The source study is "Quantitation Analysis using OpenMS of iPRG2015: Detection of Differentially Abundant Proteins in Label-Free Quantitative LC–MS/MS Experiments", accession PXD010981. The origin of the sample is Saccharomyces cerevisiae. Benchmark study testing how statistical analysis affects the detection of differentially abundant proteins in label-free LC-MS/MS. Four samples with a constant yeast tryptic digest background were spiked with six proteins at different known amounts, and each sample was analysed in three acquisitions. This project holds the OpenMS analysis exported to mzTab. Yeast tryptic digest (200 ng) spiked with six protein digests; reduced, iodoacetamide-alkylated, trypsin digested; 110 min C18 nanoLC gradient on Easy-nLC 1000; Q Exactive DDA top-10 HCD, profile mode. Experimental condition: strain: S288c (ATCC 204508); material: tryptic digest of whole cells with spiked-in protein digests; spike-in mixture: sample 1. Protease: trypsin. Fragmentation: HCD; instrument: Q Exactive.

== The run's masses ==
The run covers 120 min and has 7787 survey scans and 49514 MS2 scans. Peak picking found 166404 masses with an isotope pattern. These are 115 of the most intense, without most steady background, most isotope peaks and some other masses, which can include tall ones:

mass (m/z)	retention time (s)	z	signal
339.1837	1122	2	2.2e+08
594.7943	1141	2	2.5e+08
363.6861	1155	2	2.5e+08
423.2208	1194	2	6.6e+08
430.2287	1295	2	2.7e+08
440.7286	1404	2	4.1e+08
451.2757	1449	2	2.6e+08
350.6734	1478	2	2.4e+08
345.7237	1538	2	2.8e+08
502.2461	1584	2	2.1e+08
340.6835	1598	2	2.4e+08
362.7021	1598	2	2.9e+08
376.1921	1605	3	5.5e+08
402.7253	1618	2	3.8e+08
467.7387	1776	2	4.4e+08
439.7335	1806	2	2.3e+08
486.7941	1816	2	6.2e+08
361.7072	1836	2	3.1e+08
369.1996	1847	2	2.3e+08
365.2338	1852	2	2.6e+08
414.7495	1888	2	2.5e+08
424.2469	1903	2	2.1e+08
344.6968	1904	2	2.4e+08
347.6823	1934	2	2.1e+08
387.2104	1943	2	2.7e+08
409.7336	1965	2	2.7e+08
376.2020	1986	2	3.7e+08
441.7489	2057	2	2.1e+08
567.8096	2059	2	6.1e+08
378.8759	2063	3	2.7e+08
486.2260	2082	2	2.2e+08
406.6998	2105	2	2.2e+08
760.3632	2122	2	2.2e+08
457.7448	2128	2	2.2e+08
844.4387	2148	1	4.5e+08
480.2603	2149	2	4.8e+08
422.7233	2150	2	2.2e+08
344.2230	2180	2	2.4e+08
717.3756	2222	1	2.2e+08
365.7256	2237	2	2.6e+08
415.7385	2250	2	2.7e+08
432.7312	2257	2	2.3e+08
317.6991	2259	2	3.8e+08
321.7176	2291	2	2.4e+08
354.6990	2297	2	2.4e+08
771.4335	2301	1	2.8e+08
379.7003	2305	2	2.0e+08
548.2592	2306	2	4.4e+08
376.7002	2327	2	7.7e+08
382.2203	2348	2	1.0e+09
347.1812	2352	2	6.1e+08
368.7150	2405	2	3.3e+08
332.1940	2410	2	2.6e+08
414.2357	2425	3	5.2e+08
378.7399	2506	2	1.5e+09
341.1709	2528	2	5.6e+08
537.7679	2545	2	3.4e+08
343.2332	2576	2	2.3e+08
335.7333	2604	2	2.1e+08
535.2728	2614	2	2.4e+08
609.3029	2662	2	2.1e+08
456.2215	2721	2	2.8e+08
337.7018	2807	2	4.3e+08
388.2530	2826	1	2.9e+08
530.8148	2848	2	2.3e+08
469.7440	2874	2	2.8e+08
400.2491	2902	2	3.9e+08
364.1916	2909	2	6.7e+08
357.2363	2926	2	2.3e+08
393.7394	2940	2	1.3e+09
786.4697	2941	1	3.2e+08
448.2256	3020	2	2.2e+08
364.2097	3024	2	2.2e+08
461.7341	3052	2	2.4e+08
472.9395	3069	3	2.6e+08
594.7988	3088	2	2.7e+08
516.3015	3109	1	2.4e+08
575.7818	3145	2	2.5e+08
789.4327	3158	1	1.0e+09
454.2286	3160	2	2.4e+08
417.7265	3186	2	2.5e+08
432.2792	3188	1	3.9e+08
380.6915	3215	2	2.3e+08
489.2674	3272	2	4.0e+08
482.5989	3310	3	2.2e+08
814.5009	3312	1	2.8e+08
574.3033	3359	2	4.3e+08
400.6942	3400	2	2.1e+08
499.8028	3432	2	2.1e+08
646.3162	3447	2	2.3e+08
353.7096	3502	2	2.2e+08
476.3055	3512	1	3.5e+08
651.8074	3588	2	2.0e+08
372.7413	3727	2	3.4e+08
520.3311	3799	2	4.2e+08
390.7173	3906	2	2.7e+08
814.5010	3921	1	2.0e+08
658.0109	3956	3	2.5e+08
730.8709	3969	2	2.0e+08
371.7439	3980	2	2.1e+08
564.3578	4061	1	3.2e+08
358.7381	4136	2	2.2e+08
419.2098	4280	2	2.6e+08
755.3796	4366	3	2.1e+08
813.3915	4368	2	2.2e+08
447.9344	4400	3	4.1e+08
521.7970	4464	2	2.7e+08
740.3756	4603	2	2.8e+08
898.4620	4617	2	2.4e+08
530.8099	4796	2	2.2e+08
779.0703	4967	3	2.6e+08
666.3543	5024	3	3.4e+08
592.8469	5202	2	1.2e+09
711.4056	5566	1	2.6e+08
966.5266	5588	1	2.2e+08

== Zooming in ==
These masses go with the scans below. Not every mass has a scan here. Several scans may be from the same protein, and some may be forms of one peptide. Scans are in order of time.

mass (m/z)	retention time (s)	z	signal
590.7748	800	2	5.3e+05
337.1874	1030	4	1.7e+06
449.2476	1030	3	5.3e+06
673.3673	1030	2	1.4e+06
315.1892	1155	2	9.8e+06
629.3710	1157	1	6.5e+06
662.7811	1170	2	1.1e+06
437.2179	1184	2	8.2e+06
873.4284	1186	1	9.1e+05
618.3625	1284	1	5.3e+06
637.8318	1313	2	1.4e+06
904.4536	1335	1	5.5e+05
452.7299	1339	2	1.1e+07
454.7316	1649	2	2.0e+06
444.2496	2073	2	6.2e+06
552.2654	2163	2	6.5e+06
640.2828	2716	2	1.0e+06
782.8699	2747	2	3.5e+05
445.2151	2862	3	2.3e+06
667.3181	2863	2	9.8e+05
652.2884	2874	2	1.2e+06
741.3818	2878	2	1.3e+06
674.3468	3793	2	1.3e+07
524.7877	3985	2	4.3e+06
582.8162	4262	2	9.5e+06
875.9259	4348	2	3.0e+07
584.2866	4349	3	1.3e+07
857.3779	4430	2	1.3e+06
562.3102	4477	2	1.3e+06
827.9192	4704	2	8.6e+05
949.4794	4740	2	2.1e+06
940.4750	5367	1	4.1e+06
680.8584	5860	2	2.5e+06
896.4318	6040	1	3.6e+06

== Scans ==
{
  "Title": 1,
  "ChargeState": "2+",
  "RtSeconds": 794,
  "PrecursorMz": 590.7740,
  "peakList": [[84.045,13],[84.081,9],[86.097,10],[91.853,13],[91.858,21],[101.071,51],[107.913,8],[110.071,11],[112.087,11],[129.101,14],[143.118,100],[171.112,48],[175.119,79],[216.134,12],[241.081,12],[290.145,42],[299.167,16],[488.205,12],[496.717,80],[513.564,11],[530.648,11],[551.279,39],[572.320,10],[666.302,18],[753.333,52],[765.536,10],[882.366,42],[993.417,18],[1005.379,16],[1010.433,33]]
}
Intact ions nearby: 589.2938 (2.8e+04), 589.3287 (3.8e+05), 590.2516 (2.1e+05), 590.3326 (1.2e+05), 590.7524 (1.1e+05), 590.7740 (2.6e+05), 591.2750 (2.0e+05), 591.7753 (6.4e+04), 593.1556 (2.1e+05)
Fragment ions:
y1+	175.119
y5+	551.279
y6+	666.302
y7+	753.333
y8+	882.366
y9+	1010.433
b2+	171.112
b3+	299.167
y9-NH3+	993.417
y9-H2O++	496.717
a2+	143.118
immonium E-H2O	84.045
immonium Q	101.071
immonium R-NH3	112.087
Plausible peptides: {"AVQESDSTTSR": "99%"}
From: Cell membrane protein YLR413W (YLR413W, Q06689)

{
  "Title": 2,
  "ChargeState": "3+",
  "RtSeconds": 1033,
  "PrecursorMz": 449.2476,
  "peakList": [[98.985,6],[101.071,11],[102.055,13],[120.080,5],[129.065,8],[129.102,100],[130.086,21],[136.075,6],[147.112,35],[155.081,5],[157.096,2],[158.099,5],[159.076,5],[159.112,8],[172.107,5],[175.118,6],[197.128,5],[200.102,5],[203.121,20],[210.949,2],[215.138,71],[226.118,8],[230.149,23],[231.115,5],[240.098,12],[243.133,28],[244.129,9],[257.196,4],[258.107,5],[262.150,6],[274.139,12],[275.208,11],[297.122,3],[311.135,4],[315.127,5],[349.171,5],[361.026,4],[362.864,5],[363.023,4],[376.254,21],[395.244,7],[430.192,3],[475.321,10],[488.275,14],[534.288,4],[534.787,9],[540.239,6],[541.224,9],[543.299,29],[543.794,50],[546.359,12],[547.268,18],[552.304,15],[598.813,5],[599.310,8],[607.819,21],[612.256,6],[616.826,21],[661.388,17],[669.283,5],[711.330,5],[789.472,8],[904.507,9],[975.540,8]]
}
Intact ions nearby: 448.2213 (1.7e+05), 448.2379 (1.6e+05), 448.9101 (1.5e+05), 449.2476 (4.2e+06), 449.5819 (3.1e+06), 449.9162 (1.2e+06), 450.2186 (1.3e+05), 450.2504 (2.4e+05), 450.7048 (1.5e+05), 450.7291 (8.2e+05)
Fragment ions:
y1+	147.112
y2+	275.208
y3+	376.254
y4+	475.321
y5+	546.359
y6+	661.388
y7++	395.244
y8+	904.507
y9+	975.540
y9++	488.275
y10++	552.304
y11++	616.826
b2+	243.133
y1-H2O+	129.102
y1-NH3+	130.086
y2-H2O+	257.196
y10-H2O++	543.299
y10-NH3++	543.794
y11-H2O++	607.819
a2+	215.138
QA-CO internal	172.107
QA internal	200.102
TK internal	230.149
EQ-H2O internal	240.098
DK internal	244.129
EQ internal	258.107
QAD internal	315.127
ADKD internal	430.192
immonium Q	101.071
immonium E	102.055
Plausible peptides: {"LEQADKDAVTKK": "99%"}
From: Heat shock protein SSA2 (SSA2, P10592)

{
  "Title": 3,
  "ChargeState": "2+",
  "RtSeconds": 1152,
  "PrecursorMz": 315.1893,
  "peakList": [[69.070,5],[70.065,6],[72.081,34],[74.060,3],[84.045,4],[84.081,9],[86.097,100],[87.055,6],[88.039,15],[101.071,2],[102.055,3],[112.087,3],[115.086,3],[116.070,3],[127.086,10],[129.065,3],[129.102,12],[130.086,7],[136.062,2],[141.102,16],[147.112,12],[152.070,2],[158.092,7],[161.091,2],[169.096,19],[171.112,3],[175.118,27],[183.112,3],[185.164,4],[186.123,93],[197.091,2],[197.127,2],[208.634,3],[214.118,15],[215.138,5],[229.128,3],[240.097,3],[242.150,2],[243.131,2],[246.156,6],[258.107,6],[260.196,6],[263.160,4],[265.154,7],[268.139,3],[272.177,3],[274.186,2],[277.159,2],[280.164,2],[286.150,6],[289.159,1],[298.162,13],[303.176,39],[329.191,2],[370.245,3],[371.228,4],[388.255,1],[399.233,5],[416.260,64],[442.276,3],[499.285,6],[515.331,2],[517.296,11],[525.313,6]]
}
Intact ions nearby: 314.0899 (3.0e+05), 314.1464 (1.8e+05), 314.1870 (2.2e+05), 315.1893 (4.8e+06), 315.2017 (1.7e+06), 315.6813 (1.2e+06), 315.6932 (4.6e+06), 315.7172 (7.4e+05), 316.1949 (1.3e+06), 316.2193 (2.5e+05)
Fragment ions:
y1+	175.118
y2+	246.156
y3+	303.176
y4+	416.260
y4++	208.634
y5+	515.331
b3+	214.118
y1-NH3+	158.092
y2-NH3+	229.128
y3-NH3+	286.150
y4-NH3+	399.233
a2+	87.055
a3+	186.123
GA-CO internal	101.071
GA internal	129.065
IG internal	171.112
IGA internal	242.150
immonium V	72.081
immonium L/I	86.097
immonium R-NH3	112.087
Plausible peptides: {"GGVIGAR": "98%"}
From: Nuclear localization sequence-binding protein (NSR1, P27476)

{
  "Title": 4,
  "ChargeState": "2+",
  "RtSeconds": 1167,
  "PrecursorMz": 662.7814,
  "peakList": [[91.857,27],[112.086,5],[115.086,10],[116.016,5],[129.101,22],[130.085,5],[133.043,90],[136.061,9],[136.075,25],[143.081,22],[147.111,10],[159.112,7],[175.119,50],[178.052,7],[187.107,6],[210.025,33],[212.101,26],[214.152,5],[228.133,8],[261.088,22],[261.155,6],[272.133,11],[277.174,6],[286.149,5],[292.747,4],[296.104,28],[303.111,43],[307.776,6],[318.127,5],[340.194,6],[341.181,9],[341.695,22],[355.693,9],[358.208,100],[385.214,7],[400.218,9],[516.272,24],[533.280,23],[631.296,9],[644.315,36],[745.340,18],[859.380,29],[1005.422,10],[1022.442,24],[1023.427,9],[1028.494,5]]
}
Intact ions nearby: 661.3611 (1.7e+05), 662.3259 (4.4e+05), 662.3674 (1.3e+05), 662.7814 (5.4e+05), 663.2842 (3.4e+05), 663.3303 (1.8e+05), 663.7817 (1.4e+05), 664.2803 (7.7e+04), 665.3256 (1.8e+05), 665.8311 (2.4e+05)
Fragment ions:
y1+	147.111
y2+	261.155
y3+	358.208
y5+	516.272
y6+	631.296
y7+	745.340
y8+	859.380
y9+	1022.442
b2+	143.081
b3+	303.111
y1-H2O+	129.101
y1-NH3+	130.085
y3-H2O+	340.194
y3-NH3+	341.181
y9-NH3+	1005.422
a2+	115.086
PN internal	212.101
immonium C(cam)	133.043
immonium Y	136.075
Plausible peptides: {"AAC[Carbamidomethyl]YNNDGTPNK": "99%"}
From: Glutamine synthetase (GLN1, P32288)

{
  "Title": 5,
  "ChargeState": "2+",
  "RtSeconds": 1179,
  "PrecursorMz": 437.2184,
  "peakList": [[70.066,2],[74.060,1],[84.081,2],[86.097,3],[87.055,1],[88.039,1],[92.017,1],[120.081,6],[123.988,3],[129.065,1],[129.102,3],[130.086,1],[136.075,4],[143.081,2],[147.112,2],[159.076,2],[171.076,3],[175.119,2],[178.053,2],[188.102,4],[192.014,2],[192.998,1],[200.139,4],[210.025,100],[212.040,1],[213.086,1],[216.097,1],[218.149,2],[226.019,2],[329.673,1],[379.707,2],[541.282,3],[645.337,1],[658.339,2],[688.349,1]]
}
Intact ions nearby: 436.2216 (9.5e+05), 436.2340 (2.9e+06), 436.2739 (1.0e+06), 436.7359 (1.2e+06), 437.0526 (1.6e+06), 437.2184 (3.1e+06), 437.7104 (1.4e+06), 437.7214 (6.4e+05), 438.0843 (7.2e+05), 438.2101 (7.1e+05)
Fragment ions:
y1+	147.112
y2+	218.149
y6+	658.339
y6++	329.673
b2+	216.097
y1-H2O+	129.102
y1-NH3+	130.086
y2-H2O+	200.139
a1+	87.055
a2+	188.102
immonium P	70.066
immonium T	74.060
immonium K-NH3	84.081
immonium D	88.039
Plausible peptides: {"NTPDVEAK": "90%"}
From: Protease B inhibitor 2 (PBI2, P0CT04)

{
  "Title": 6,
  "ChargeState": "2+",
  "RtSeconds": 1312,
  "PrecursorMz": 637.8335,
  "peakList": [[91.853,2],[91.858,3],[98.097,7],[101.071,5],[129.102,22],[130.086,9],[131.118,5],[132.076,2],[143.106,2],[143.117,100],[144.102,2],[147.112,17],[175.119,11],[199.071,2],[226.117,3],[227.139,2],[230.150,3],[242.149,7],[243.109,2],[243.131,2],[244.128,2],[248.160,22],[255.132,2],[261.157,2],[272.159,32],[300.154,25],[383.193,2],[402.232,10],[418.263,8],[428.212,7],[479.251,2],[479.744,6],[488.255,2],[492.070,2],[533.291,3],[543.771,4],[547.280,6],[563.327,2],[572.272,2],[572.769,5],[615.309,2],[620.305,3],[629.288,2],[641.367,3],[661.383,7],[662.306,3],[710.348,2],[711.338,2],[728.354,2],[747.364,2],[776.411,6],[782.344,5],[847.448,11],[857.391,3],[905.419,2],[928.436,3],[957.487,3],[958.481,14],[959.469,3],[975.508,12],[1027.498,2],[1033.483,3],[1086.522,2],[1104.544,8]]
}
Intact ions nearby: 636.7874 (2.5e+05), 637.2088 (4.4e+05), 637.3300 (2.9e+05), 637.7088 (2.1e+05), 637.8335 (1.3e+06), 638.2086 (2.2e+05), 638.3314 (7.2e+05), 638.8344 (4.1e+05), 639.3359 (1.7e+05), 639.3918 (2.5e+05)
Fragment ions:
y1+	147.112
y2+	248.160
y4+	418.263
y5+	533.291
y6+	661.383
y7+	776.411
y8+	847.448
y9+	975.508
y9++	488.255
y10+	1104.544
b2+	300.154
b3+	428.212
b7+	857.391
b8+	928.436
b9+	1027.498
y1-H2O+	129.102
y1-NH3+	130.086
y2-H2O+	230.150
y9-H2O+	957.487
y9-NH3+	958.481
y9-H2O++	479.251
y9-NH3++	479.744
y10-H2O+	1086.522
y10-H2O++	543.771
a1+	143.117
a2+	272.159
DK internal	244.128
immonium Q	101.071
Plausible peptides: {"[Carbamidomethyl]-LEQADKDAVTK": "80%"}
From: Heat shock protein SSA2 (SSA2, P10592), if the peptide is right

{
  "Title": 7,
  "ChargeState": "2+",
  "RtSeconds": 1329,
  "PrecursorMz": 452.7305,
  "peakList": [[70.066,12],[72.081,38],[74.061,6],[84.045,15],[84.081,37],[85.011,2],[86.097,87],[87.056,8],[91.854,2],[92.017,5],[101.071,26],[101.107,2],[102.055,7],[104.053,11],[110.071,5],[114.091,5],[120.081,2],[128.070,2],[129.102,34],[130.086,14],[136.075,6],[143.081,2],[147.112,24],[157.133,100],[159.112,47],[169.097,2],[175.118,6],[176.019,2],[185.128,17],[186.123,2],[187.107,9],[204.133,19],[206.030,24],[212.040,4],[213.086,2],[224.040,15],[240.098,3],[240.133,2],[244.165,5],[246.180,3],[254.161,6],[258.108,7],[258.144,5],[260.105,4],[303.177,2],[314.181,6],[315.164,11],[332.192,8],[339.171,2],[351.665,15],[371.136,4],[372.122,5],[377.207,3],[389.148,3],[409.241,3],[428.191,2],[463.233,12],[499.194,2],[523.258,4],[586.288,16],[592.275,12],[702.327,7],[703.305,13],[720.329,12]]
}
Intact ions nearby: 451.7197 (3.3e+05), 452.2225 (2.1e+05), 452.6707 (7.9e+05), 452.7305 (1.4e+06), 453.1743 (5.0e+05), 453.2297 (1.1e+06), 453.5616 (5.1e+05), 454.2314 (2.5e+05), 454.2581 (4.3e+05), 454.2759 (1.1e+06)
Fragment ions:
y1+	147.112
y2+	204.133
y3+	332.192
y4+	463.233
y5+	592.275
y6+	720.329
b2+	185.128
y1-H2O+	129.102
y1-NH3+	130.086
y2-H2O+	186.123
y2-NH3+	187.107
y3-H2O+	314.181
y3-NH3+	315.164
y6-H2O+	702.327
y6-NH3+	703.305
y6-H2O++	351.665
a2+	157.133
QE-H2O internal	240.098
QE internal	258.108
MQ internal	260.105
QEM-H2O internal	371.136
QEM internal	389.148
immonium E-H2O	84.045
immonium K-NH3	84.081
immonium L/I	86.097
immonium Q	101.071
immonium K	101.107
immonium E	102.055
immonium M	104.053
Plausible peptides: {"AIQEMQGK": "99%"}
From: Nuclear localization sequence-binding protein (NSR1, P27476)

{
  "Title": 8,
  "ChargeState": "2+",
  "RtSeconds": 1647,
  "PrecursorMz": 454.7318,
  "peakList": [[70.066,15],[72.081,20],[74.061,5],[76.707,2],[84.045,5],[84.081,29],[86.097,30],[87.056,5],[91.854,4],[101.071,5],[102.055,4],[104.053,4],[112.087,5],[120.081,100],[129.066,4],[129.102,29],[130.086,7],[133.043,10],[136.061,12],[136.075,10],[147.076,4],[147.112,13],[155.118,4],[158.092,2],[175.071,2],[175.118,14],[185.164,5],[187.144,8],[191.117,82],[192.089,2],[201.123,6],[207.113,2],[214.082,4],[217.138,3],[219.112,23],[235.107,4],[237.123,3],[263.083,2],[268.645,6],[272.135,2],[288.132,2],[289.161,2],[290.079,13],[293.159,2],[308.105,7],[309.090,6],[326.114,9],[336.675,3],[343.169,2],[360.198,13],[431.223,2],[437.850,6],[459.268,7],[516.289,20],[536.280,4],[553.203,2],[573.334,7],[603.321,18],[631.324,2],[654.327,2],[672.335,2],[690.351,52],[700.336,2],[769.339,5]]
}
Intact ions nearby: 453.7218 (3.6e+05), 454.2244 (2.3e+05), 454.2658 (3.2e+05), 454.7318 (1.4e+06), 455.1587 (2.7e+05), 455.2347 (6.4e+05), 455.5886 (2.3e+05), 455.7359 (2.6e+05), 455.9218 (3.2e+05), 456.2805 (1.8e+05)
Fragment ions:
y1+	175.118
y2+	289.161
y3+	360.198
y4+	459.268
y5+	516.289
y6+	603.321
y7+	690.351
b2+	219.112
y1-NH3+	158.092
y2-NH3+	272.135
y3-NH3+	343.169
y6-H2O++	293.159
y7-H2O+	672.335
y7-H2O++	336.675
b3-H2O+	288.132
a2+	191.117
SS-CO internal	147.076
SS internal	175.071
FS-CO internal	207.113
FS internal	235.107
immonium V	72.081
immonium N	87.056
immonium R-NH3	112.087
immonium F	120.081
Plausible peptides: {"AFSSGVANR": "99%"}
From: Glutamine synthetase (GLN1, P32288)

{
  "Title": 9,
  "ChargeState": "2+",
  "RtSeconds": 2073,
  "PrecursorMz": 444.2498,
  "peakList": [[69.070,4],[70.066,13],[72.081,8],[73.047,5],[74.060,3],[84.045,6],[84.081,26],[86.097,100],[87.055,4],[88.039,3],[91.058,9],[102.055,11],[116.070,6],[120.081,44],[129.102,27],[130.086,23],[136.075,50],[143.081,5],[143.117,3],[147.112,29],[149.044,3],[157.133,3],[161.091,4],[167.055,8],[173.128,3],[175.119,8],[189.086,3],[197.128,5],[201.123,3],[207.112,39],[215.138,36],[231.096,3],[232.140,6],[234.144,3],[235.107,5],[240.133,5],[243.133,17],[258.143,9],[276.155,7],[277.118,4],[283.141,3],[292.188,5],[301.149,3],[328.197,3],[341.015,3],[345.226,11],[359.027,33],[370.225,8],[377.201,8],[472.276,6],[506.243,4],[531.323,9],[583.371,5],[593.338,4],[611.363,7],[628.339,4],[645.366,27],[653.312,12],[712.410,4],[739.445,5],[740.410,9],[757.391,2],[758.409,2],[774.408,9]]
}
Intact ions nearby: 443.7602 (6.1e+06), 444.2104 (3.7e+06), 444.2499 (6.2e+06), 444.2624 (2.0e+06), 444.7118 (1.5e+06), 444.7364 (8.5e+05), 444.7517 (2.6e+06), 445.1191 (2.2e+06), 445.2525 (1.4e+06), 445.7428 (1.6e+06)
Fragment ions:
y1+	175.119
y2+	232.140
y3+	345.226
y5+	531.323
y6+	645.366
y7+	774.408
b2+	243.133
y3-NH3+	328.197
y6-NH3+	628.339
a2+	215.138
NSV-H2O internal	283.141
NSV internal	301.149
immonium V	72.081
immonium E-H2O	84.045
immonium L/I	86.097
immonium N	87.055
immonium E	102.055
Plausible peptides: {"IENSVIGR": "99%"}
From: Translation initiation factor eIF2B subunit epsilon (GCD6, P32501)

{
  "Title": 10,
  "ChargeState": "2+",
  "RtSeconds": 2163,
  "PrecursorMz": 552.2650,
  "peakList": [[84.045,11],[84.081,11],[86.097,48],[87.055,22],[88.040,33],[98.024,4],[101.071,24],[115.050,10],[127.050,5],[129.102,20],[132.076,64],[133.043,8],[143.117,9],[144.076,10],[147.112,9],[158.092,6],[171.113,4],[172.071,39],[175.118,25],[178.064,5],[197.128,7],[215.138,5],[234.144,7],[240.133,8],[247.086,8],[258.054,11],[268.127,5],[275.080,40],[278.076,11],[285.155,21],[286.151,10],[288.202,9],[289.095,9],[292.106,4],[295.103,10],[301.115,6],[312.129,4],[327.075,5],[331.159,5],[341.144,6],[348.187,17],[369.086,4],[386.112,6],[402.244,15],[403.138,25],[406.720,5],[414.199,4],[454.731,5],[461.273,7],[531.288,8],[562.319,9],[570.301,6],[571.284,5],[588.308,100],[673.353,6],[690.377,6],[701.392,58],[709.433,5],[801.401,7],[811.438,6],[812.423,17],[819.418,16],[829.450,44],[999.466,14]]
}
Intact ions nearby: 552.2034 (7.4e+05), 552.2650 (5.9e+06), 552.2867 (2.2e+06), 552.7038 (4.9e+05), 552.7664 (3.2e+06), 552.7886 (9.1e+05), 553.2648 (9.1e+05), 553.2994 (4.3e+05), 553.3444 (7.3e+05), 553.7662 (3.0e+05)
Fragment ions:
y1+	175.118
y2+	288.202
y3+	402.244
y4+	531.288
y5+	588.308
y6+	701.392
y7+	829.450
b2+	275.080
b3+	403.138
y1-NH3+	158.092
y5-H2O+	570.301
y5-NH3+	571.284
y7-H2O+	811.438
y7-NH3+	812.423
y7-NH3++	406.720
b2-NH3+	258.054
b3-NH3+	386.112
a1+	87.055
a2+	247.086
IG-CO internal	143.117
IG internal	171.113
C[Carbamidomethyl]Q internal	289.095
GEN internal	301.115
IGEN internal	414.199
immonium E-H2O	84.045
immonium L/I	86.097
immonium Q	101.071
immonium C(cam)	133.043
Plausible peptides: {"NC[Carbamidomethyl]QIGENIR": "99%"}
From: Translation initiation factor eIF2B subunit epsilon (GCD6, P32501)

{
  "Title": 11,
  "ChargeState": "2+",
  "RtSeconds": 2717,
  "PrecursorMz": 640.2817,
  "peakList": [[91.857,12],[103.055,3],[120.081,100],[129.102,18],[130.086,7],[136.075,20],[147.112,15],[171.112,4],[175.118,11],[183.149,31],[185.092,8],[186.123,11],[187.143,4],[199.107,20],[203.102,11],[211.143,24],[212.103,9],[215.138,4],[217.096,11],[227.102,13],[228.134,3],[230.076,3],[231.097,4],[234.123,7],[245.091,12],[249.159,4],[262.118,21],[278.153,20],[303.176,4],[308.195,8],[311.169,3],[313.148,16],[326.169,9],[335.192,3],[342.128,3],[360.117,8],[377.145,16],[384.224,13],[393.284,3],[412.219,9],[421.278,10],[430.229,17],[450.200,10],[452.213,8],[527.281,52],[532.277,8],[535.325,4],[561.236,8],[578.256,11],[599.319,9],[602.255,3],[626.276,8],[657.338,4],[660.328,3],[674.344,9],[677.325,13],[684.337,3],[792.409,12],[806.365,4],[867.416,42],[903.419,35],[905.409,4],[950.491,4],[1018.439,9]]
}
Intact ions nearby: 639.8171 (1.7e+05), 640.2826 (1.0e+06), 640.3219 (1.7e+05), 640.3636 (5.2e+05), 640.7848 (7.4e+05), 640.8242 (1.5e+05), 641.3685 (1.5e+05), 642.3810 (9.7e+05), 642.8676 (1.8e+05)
Fragment ions:
y1+	147.112
y2+	278.153
y4+	450.200
y5+	578.256
y6+	677.325
y7+	806.365
y8+	903.419
y8++	452.213
y9+	1018.439
b2+	262.118
b3+	377.145
y1-H2O+	129.102
y1-NH3+	130.086
y5-NH3+	561.236
b2-NH3+	245.091
b3-NH3+	360.117
a2+	234.123
PEV internal	326.169
DPE internal	342.128
PEVQGD internal	626.276
immonium F	120.081
Plausible peptides: {"FNDPEVQGDMK": "99%"}
From: Heat shock protein SSA2 (SSA2, P10592)

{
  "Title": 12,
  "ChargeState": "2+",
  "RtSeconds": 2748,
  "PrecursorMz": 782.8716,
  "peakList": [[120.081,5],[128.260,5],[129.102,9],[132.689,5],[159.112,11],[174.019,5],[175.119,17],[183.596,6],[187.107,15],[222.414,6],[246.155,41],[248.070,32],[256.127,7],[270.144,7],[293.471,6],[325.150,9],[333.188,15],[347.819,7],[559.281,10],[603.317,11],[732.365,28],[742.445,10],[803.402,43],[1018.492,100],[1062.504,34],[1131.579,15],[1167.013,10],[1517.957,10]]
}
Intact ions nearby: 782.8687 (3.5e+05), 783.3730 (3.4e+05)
Fragment ions:
y1+	175.119
y3+	333.188
y6+	603.317
y7+	732.365
y8+	803.402
y10+	1018.492
y11+	1131.579
b2+	187.107
b3-H2O+	256.127
a2+	159.112
SC[Carbamidomethyl] internal	248.070
Plausible peptides: {"SVSC[Carbamidomethyl]ISQAENGVASR": "99%"}
From: Vacuolar protein sorting-associated protein 41 (VPS41, P38959)

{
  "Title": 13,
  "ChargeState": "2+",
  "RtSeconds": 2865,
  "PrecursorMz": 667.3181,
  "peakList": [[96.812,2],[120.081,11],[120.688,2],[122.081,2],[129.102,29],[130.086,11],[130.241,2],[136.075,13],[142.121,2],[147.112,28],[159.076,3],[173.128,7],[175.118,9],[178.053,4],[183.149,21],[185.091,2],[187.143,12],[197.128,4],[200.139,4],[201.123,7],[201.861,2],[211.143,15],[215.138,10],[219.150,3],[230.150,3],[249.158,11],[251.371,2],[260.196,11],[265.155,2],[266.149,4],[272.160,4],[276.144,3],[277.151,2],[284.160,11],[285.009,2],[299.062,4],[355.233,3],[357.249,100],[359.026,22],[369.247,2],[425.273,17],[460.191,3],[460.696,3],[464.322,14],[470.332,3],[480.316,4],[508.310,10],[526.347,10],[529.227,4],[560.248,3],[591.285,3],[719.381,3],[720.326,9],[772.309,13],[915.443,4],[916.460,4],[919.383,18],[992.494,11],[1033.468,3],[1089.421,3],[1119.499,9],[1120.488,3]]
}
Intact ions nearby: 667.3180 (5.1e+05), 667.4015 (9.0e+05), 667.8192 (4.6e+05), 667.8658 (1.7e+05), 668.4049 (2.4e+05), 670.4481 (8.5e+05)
Fragment ions:
y1+	175.118
y4+	529.227
y6+	772.309
y7+	919.383
y7++	460.191
y9+	1119.499
y9++	560.248
b2+	215.138
b2-H2O+	197.128
b3-H2O+	284.160
a2+	187.143
immonium F	120.081
Plausible peptides: {"ITSIFNEHC[Carbamidomethyl]GR": "99%"}
From: GRASP65 homolog protein 1 (GRH1, Q04410)

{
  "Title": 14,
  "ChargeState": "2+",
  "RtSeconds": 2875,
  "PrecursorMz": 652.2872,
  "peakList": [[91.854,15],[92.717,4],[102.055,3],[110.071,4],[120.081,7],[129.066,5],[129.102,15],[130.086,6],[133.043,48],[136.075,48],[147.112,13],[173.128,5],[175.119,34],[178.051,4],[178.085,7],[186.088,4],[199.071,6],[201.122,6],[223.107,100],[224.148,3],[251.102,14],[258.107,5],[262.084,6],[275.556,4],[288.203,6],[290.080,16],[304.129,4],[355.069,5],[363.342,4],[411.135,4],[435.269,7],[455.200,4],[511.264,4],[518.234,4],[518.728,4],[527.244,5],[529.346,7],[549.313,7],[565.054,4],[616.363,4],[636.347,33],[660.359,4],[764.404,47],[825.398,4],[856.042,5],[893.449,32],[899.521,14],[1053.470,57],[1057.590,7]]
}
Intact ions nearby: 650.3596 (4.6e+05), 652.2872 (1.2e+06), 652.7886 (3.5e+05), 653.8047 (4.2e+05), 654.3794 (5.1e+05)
Fragment ions:
y1+	175.119
y2+	288.203
y3+	435.269
y4+	549.313
y5+	636.347
y6+	764.404
y7+	893.449
y8+	1053.470
y8++	527.244
b2+	251.102
b3+	411.135
y8-H2O++	518.234
y8-NH3++	518.728
a2+	223.107
EQ internal	258.107
C[Carbamidomethyl]E-CO internal	262.084
C[Carbamidomethyl]E internal	290.080
immonium E	102.055
immonium F	120.081
immonium C(cam)	133.043
immonium Y	136.075
Plausible peptides: {"SYC[Carbamidomethyl]EQSNFIR": "99%"}
From: Vacuolar import and degradation protein 22 (VID22, Q05934)

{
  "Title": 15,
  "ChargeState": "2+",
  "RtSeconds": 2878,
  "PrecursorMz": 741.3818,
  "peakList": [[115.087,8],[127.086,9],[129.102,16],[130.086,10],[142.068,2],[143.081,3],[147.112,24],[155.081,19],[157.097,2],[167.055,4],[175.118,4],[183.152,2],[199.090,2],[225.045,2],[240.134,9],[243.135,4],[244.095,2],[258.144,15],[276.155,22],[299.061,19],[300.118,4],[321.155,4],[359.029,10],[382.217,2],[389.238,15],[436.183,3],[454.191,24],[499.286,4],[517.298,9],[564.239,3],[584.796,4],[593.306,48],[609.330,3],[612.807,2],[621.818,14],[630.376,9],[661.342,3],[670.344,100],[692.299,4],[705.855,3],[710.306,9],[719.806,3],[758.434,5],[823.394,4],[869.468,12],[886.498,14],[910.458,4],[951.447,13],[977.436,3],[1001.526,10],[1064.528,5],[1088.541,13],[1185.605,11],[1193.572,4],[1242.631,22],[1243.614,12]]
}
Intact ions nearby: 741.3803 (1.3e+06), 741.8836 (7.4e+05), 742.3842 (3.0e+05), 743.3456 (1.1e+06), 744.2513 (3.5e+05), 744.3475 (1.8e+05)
Fragment ions:
y1+	147.112
y2+	276.155
y3+	389.238
y4+	517.298
y5+	630.376
y6+	758.434
y7+	886.498
y8+	1001.526
y9+	1088.541
y10+	1185.605
y10++	593.306
y11+	1242.631
y11++	621.818
y12++	670.344
y13++	705.855
b2+	143.081
b3+	240.134
y1-H2O+	129.102
y1-NH3+	130.086
y2-H2O+	258.144
y4-H2O+	499.286
y7-NH3+	869.468
y10-NH3++	584.796
y11-H2O++	612.807
y12-H2O++	661.342
a2+	115.087
PG-CO internal	127.086
PG internal	155.081
IE internal	243.135
PSD internal	300.118
PGPSD internal	454.191
Plausible peptides: {"AAPGPSDQQLQIEK": "99%"}
From: ATP-dependent permease MDL2, mitochondrial (MDL2, P33311)

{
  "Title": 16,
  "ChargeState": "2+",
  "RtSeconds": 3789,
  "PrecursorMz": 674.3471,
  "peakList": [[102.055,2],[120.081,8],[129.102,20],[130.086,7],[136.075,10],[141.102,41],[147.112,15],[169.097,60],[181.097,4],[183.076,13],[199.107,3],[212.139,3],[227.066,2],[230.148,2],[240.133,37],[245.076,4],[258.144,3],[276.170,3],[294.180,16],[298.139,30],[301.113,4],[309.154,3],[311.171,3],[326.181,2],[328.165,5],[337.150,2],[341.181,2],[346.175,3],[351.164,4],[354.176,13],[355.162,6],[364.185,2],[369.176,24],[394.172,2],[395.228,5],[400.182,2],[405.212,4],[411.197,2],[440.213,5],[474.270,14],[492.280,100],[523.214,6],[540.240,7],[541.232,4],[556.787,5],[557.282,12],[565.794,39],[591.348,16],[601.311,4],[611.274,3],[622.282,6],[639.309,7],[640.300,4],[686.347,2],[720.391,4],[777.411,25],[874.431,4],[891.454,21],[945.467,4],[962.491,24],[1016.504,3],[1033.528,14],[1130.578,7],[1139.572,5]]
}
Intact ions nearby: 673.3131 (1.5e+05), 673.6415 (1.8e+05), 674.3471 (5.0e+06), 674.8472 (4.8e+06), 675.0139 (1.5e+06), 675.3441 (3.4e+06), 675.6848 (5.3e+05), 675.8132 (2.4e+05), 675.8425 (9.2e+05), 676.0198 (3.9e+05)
Fragment ions: nothing assigned
Plausible peptides: unidentified

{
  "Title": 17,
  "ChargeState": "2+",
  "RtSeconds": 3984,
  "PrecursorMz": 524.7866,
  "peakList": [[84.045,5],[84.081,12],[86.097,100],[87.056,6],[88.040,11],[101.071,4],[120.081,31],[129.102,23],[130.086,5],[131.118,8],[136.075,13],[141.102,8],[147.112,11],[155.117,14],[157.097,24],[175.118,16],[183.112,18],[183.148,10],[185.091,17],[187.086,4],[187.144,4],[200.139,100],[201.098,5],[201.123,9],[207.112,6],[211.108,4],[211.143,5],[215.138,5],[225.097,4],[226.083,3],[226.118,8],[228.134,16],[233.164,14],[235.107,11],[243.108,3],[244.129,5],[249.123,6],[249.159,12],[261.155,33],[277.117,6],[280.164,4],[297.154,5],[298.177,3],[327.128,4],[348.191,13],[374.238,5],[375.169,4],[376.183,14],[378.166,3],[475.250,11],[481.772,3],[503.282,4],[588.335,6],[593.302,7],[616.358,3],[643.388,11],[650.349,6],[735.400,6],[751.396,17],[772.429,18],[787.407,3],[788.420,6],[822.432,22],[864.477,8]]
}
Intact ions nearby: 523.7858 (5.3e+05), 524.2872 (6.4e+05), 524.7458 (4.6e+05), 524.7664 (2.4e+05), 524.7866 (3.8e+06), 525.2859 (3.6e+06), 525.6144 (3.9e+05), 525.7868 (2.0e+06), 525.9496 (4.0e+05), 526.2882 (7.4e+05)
Fragment ions:
y1+	147.112
y2+	261.155
y3+	374.238
y4+	503.282
y5+	650.349
y6+	751.396
y7+	864.477
b2+	185.091
b3+	298.177
b7+	788.420
y1-H2O+	129.102
y1-NH3+	130.086
y2-NH3+	244.129
b3-H2O+	280.164
a2+	157.097
TFE internal	378.166
immonium E-H2O	84.045
immonium K-NH3	84.081
immonium L/I	86.097
immonium N	87.056
immonium F	120.081
Plausible peptides: {"SPLTFELNK": "99%"}
From: Protein ERP3 (ERP3, Q12403)

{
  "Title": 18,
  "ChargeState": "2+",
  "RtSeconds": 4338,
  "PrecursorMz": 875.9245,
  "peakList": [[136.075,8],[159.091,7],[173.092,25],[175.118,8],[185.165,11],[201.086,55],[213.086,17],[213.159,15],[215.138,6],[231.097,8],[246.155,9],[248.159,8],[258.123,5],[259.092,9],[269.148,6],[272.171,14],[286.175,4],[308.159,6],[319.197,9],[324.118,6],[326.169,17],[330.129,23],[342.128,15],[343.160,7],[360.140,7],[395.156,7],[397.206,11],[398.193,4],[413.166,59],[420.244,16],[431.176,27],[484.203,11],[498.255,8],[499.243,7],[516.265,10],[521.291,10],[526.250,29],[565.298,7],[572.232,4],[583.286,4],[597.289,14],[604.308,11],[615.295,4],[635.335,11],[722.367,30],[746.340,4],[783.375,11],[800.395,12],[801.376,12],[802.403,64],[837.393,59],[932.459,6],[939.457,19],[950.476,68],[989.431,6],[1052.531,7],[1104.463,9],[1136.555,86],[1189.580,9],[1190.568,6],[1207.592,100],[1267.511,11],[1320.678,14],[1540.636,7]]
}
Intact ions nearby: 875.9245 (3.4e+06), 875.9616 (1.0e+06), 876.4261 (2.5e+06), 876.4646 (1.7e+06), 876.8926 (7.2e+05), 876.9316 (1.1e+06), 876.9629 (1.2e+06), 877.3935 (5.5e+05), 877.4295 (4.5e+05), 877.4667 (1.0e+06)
Fragment ions:
y2+	248.159
y3+	319.197
y4+	420.244
y5+	521.291
y6+	635.335
y7+	722.367
y8+	837.393
y9+	950.476
y10+	1136.555
y11+	1207.592
y12+	1320.678
b2+	201.086
b3+	330.129
b4+	431.176
b6+	615.295
b7+	801.376
y9-H2O+	932.459
y11-H2O+	1189.580
y11-NH3+	1190.568
b4-H2O+	413.166
b5-H2O+	526.250
b6-H2O+	597.289
a2+	173.092
ET-H2O internal	213.086
TI internal	215.138
ET internal	231.097
AW internal	258.123
EE internal	259.092
TIA internal	286.175
EET-H2O internal	342.128
EET internal	360.140
immonium W	159.091
Plausible peptides: {"AEETIAWLDSNTTATK": "99%"}
From: Heat shock protein SSA2 (SSA2, P10592)

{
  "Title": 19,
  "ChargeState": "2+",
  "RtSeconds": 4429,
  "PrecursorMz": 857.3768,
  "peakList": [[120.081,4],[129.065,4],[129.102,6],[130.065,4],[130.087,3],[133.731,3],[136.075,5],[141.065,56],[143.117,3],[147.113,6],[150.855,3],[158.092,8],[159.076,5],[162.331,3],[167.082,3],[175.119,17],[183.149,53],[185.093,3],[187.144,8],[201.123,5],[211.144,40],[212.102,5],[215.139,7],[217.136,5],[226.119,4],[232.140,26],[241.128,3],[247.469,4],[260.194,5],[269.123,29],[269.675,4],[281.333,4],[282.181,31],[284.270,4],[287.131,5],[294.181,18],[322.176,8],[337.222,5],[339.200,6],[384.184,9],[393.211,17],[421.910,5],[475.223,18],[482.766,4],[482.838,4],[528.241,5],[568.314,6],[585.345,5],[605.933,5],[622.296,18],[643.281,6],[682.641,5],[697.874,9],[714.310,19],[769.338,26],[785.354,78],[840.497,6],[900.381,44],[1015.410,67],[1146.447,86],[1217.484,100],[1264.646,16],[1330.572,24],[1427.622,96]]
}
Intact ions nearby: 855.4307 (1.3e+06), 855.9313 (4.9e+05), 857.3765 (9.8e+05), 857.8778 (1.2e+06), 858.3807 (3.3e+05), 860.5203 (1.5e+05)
Fragment ions:
y1+	175.119
y2+	232.140
y4+	475.223
y5+	622.296
y6+	785.354
y7+	900.381
y8+	1015.410
y9+	1146.447
y10+	1217.484
y11+	1330.572
y12+	1427.622
y12++	714.310
b2+	159.076
b3+	287.131
b4+	384.184
b6+	568.314
y1-NH3+	158.092
y13-H2O++	769.338
b2-H2O+	141.065
b3-H2O+	269.123
PL-CO internal	183.149
PL internal	211.144
QP internal	226.119
PLA internal	282.181
QPL internal	339.200
immonium F	120.081
immonium Y	136.075
Plausible peptides: {"GTQPLAMDDYFNEGR": "99%"}
From: GRASP65 homolog protein 1 (GRH1, Q04410)

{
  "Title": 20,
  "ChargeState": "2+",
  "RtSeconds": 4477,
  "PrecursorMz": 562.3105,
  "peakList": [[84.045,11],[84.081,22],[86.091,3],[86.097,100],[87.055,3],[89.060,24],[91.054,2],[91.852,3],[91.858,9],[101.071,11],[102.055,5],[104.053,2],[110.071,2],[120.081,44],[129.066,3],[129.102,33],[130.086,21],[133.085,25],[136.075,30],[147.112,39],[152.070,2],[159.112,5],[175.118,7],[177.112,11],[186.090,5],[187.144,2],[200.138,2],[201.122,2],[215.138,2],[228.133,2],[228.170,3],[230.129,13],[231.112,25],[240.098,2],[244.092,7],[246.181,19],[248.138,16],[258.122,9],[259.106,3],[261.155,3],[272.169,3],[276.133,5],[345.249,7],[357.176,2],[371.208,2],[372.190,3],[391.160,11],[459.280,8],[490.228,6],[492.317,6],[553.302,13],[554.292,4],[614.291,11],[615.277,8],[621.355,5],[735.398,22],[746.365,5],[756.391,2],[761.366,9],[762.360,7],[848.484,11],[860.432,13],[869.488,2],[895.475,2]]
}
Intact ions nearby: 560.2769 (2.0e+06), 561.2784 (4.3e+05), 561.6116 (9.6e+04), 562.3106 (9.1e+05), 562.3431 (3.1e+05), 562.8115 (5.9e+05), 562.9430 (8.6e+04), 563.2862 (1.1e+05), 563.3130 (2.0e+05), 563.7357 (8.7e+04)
Fragment ions:
y1+	147.112
y2+	246.181
y3+	345.249
y4+	492.317
y5+	621.355
y6+	735.398
y7+	848.484
b2+	276.133
y1-H2O+	129.102
y1-NH3+	130.086
y2-H2O+	228.170
b2-H2O+	258.122
b2-NH3+	259.106
b3-H2O+	371.208
b3-NH3+	372.190
b5-H2O+	614.291
b5-NH3+	615.277
b6-H2O+	761.366
b7-H2O+	860.432
a1+	101.071
a2+	248.138
p-H2O++	553.302
IN-CO internal	200.138
IN internal	228.133
NE internal	244.092
INE internal	357.176
NEF internal	391.160
NEFV internal	490.228
immonium E-H2O	84.045
immonium K-NH3	84.081
immonium L/I	86.097
immonium N	87.055
immonium E	102.055
immonium F	120.081
Plausible peptides: {"QFINEFVVK": "99%"}
From: Cytidine deaminase (CDD1, Q06549)

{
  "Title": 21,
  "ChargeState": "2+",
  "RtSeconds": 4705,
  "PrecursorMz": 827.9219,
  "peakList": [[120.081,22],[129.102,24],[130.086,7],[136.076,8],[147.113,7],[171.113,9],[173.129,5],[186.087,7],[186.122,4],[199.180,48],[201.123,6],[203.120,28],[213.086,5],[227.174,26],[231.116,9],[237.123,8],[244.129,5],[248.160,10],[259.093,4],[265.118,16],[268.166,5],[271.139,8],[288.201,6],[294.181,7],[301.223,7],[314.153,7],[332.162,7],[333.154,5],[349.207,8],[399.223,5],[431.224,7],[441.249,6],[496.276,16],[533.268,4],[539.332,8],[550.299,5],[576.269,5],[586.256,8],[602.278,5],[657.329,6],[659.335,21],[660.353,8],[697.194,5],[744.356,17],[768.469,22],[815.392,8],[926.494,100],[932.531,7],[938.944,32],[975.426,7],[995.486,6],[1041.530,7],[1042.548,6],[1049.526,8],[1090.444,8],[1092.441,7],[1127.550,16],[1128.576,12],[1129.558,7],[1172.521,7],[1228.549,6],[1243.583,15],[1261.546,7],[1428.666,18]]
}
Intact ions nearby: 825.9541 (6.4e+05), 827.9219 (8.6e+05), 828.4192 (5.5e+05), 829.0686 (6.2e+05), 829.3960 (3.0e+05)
Fragment ions:
y1+	147.113
y2+	248.160
y3+	349.207
y4+	496.276
y5+	659.335
y8+	926.494
y9+	1041.530
y11+	1243.583
y13+	1428.666
b2+	227.174
y1-H2O+	129.102
y1-NH3+	130.086
a2+	199.180
LG internal	171.113
GQ internal	186.087
DP internal	213.086
PGL internal	268.166
immonium F	120.081
immonium Y	136.076
Plausible peptides: {"LLGQDSDPGLYFTTK": "99%"}
From: Dipeptidyl aminopeptidase A (STE13, P33894)

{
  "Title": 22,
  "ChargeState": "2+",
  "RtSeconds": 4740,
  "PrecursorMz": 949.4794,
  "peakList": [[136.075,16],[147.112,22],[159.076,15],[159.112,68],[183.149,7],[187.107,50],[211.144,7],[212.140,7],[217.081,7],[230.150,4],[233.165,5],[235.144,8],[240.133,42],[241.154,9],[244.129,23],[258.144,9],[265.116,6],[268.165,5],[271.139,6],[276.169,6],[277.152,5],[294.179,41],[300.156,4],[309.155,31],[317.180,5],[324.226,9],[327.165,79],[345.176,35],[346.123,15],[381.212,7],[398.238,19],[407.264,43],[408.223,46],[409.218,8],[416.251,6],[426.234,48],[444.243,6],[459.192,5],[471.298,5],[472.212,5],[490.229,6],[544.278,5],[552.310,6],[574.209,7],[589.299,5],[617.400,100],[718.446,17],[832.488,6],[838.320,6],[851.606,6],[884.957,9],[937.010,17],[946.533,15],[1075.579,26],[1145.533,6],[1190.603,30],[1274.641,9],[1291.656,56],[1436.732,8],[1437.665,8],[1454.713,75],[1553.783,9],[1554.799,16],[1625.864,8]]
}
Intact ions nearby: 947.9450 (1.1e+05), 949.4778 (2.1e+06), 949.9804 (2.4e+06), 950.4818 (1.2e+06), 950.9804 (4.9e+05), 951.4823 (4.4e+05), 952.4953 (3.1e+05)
Fragment ions:
y1+	147.112
y2+	294.179
y3+	407.264
y5+	617.400
y6+	718.446
y7+	832.488
y8+	946.533
y9+	1075.579
y10+	1190.603
y11+	1291.656
y12+	1454.713
y13+	1553.783
b2+	187.107
b3+	244.129
b4+	345.176
b5+	444.243
y2-H2O+	276.169
y2-NH3+	277.152
b4-H2O+	327.165
b5-H2O+	426.234
b6-H2O+	589.299
a2+	159.112
a4+	317.180
a5+	416.251
GT internal	159.076
PI-CO internal	183.149
PI internal	211.144
TD internal	217.081
VGT-H2O internal	240.133
VGT internal	258.144
YT internal	265.116
PIL internal	324.226
TDE internal	346.123
PILF internal	471.298
immonium Y	136.075
y13+ isotope	1554.799
Plausible peptides: {"SVGTVYTDENNTPILFK": "99%"}
From: Translation machinery-associated protein 64 (TMA64, Q04600)

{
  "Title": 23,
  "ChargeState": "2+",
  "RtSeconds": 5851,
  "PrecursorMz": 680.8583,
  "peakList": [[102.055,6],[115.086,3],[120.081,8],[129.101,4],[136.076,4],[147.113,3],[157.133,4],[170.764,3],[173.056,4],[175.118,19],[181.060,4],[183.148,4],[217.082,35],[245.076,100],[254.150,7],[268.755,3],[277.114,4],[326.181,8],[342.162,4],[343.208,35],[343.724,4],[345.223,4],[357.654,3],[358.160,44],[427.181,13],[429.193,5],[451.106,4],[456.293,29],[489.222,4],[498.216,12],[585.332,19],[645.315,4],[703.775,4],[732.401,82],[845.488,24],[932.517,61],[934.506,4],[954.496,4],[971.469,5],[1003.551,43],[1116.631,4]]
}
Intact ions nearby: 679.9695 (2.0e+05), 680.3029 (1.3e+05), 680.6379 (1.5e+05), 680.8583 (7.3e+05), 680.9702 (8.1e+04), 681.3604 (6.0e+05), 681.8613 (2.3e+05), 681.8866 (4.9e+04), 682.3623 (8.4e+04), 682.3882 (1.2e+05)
Fragment ions:
y1+	175.118
y3+	343.208
y4+	456.293
y5+	585.332
y6+	732.401
y7+	845.488
y8+	932.517
y9+	1003.551
y10+	1116.631
b2+	245.076
b3+	358.160
b4+	429.193
y3-NH3+	326.181
b5-H2O+	498.216
a2+	217.082
immonium E	102.055
immonium F	120.081
Plausible peptides: {"DELASIFELPAR": "99%"}
From: Alpha-ketoglutarate dehydrogenase subunit 4, mitochondrial (YMR31, P19955)

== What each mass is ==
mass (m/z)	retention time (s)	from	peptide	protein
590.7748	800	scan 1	AVQESDSTTSR	YLR413W
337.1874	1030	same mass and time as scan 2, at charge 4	LEQADKDAVTKK	SSA2
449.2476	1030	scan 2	LEQADKDAVTKK	SSA2
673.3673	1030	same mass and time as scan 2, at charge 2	LEQADKDAVTKK	SSA2
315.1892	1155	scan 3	GGVIGAR	NSR1
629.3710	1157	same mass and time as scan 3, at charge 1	GGVIGAR	NSR1
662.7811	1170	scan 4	AAC[Carbamidomethyl]YNNDGTPNK	GLN1
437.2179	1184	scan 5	NTPDVEAK	PBI2
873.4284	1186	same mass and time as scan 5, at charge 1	NTPDVEAK	PBI2
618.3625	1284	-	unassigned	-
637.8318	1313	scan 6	[Carbamidomethyl]-LEQADKDAVTK (uncertain)	SSA2, if the peptide is right
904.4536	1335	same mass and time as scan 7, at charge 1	AIQEMQGK	NSR1
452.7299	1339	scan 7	AIQEMQGK	NSR1
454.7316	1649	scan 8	AFSSGVANR	GLN1
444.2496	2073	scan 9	IENSVIGR	GCD6
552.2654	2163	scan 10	NC[Carbamidomethyl]QIGENIR	GCD6
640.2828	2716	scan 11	FNDPEVQGDMK	SSA2
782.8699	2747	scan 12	SVSC[Carbamidomethyl]ISQAENGVASR	VPS41
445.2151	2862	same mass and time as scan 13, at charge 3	ITSIFNEHC[Carbamidomethyl]GR	GRH1
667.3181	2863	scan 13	ITSIFNEHC[Carbamidomethyl]GR	GRH1
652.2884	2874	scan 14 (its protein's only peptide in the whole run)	SYC[Carbamidomethyl]EQSNFIR	VID22 (rests on one peptide)
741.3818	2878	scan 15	AAPGPSDQQLQIEK	MDL2
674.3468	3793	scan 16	unassigned	-
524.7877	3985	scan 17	SPLTFELNK	ERP3
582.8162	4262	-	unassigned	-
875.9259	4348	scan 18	AEETIAWLDSNTTATK	SSA2
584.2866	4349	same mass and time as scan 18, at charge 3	AEETIAWLDSNTTATK	SSA2
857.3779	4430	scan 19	GTQPLAMDDYFNEGR	GRH1
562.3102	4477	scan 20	QFINEFVVK	CDD1
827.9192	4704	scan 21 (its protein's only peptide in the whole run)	LLGQDSDPGLYFTTK	STE13 (rests on one peptide)
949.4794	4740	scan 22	SVGTVYTDENNTPILFK	TMA64
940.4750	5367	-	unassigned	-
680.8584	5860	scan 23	DELASIFELPAR	YMR31
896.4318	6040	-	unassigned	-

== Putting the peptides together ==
- Scans 2, 11 and 18: 3 peptides of Heat shock protein SSA2 (SSA2, P10592). These scans cover residues 76-86 and 557-584 of its 639 residues. Scan 6 may belong here too.
- Scans 3 and 7: 2 peptides of Nuclear localization sequence-binding protein (NSR1, P27476). These scans cover residues 192-198 and 225-232 of its 414 residues.
- Scans 4 and 8: 2 peptides of Glutamine synthetase (GLN1, P32288). These scans cover residues 96-107 and 304-312 of its 370 residues.
- Scans 9 and 10: 2 peptides of Translation initiation factor eIF2B subunit epsilon (GCD6, P32501). These scans cover residues 357-373 of its 712 residues.
- Scans 13 and 19: 2 peptides of GRASP65 homolog protein 1 (GRH1, Q04410). These scans cover residues 112-122 and 332-346 of its 372 residues.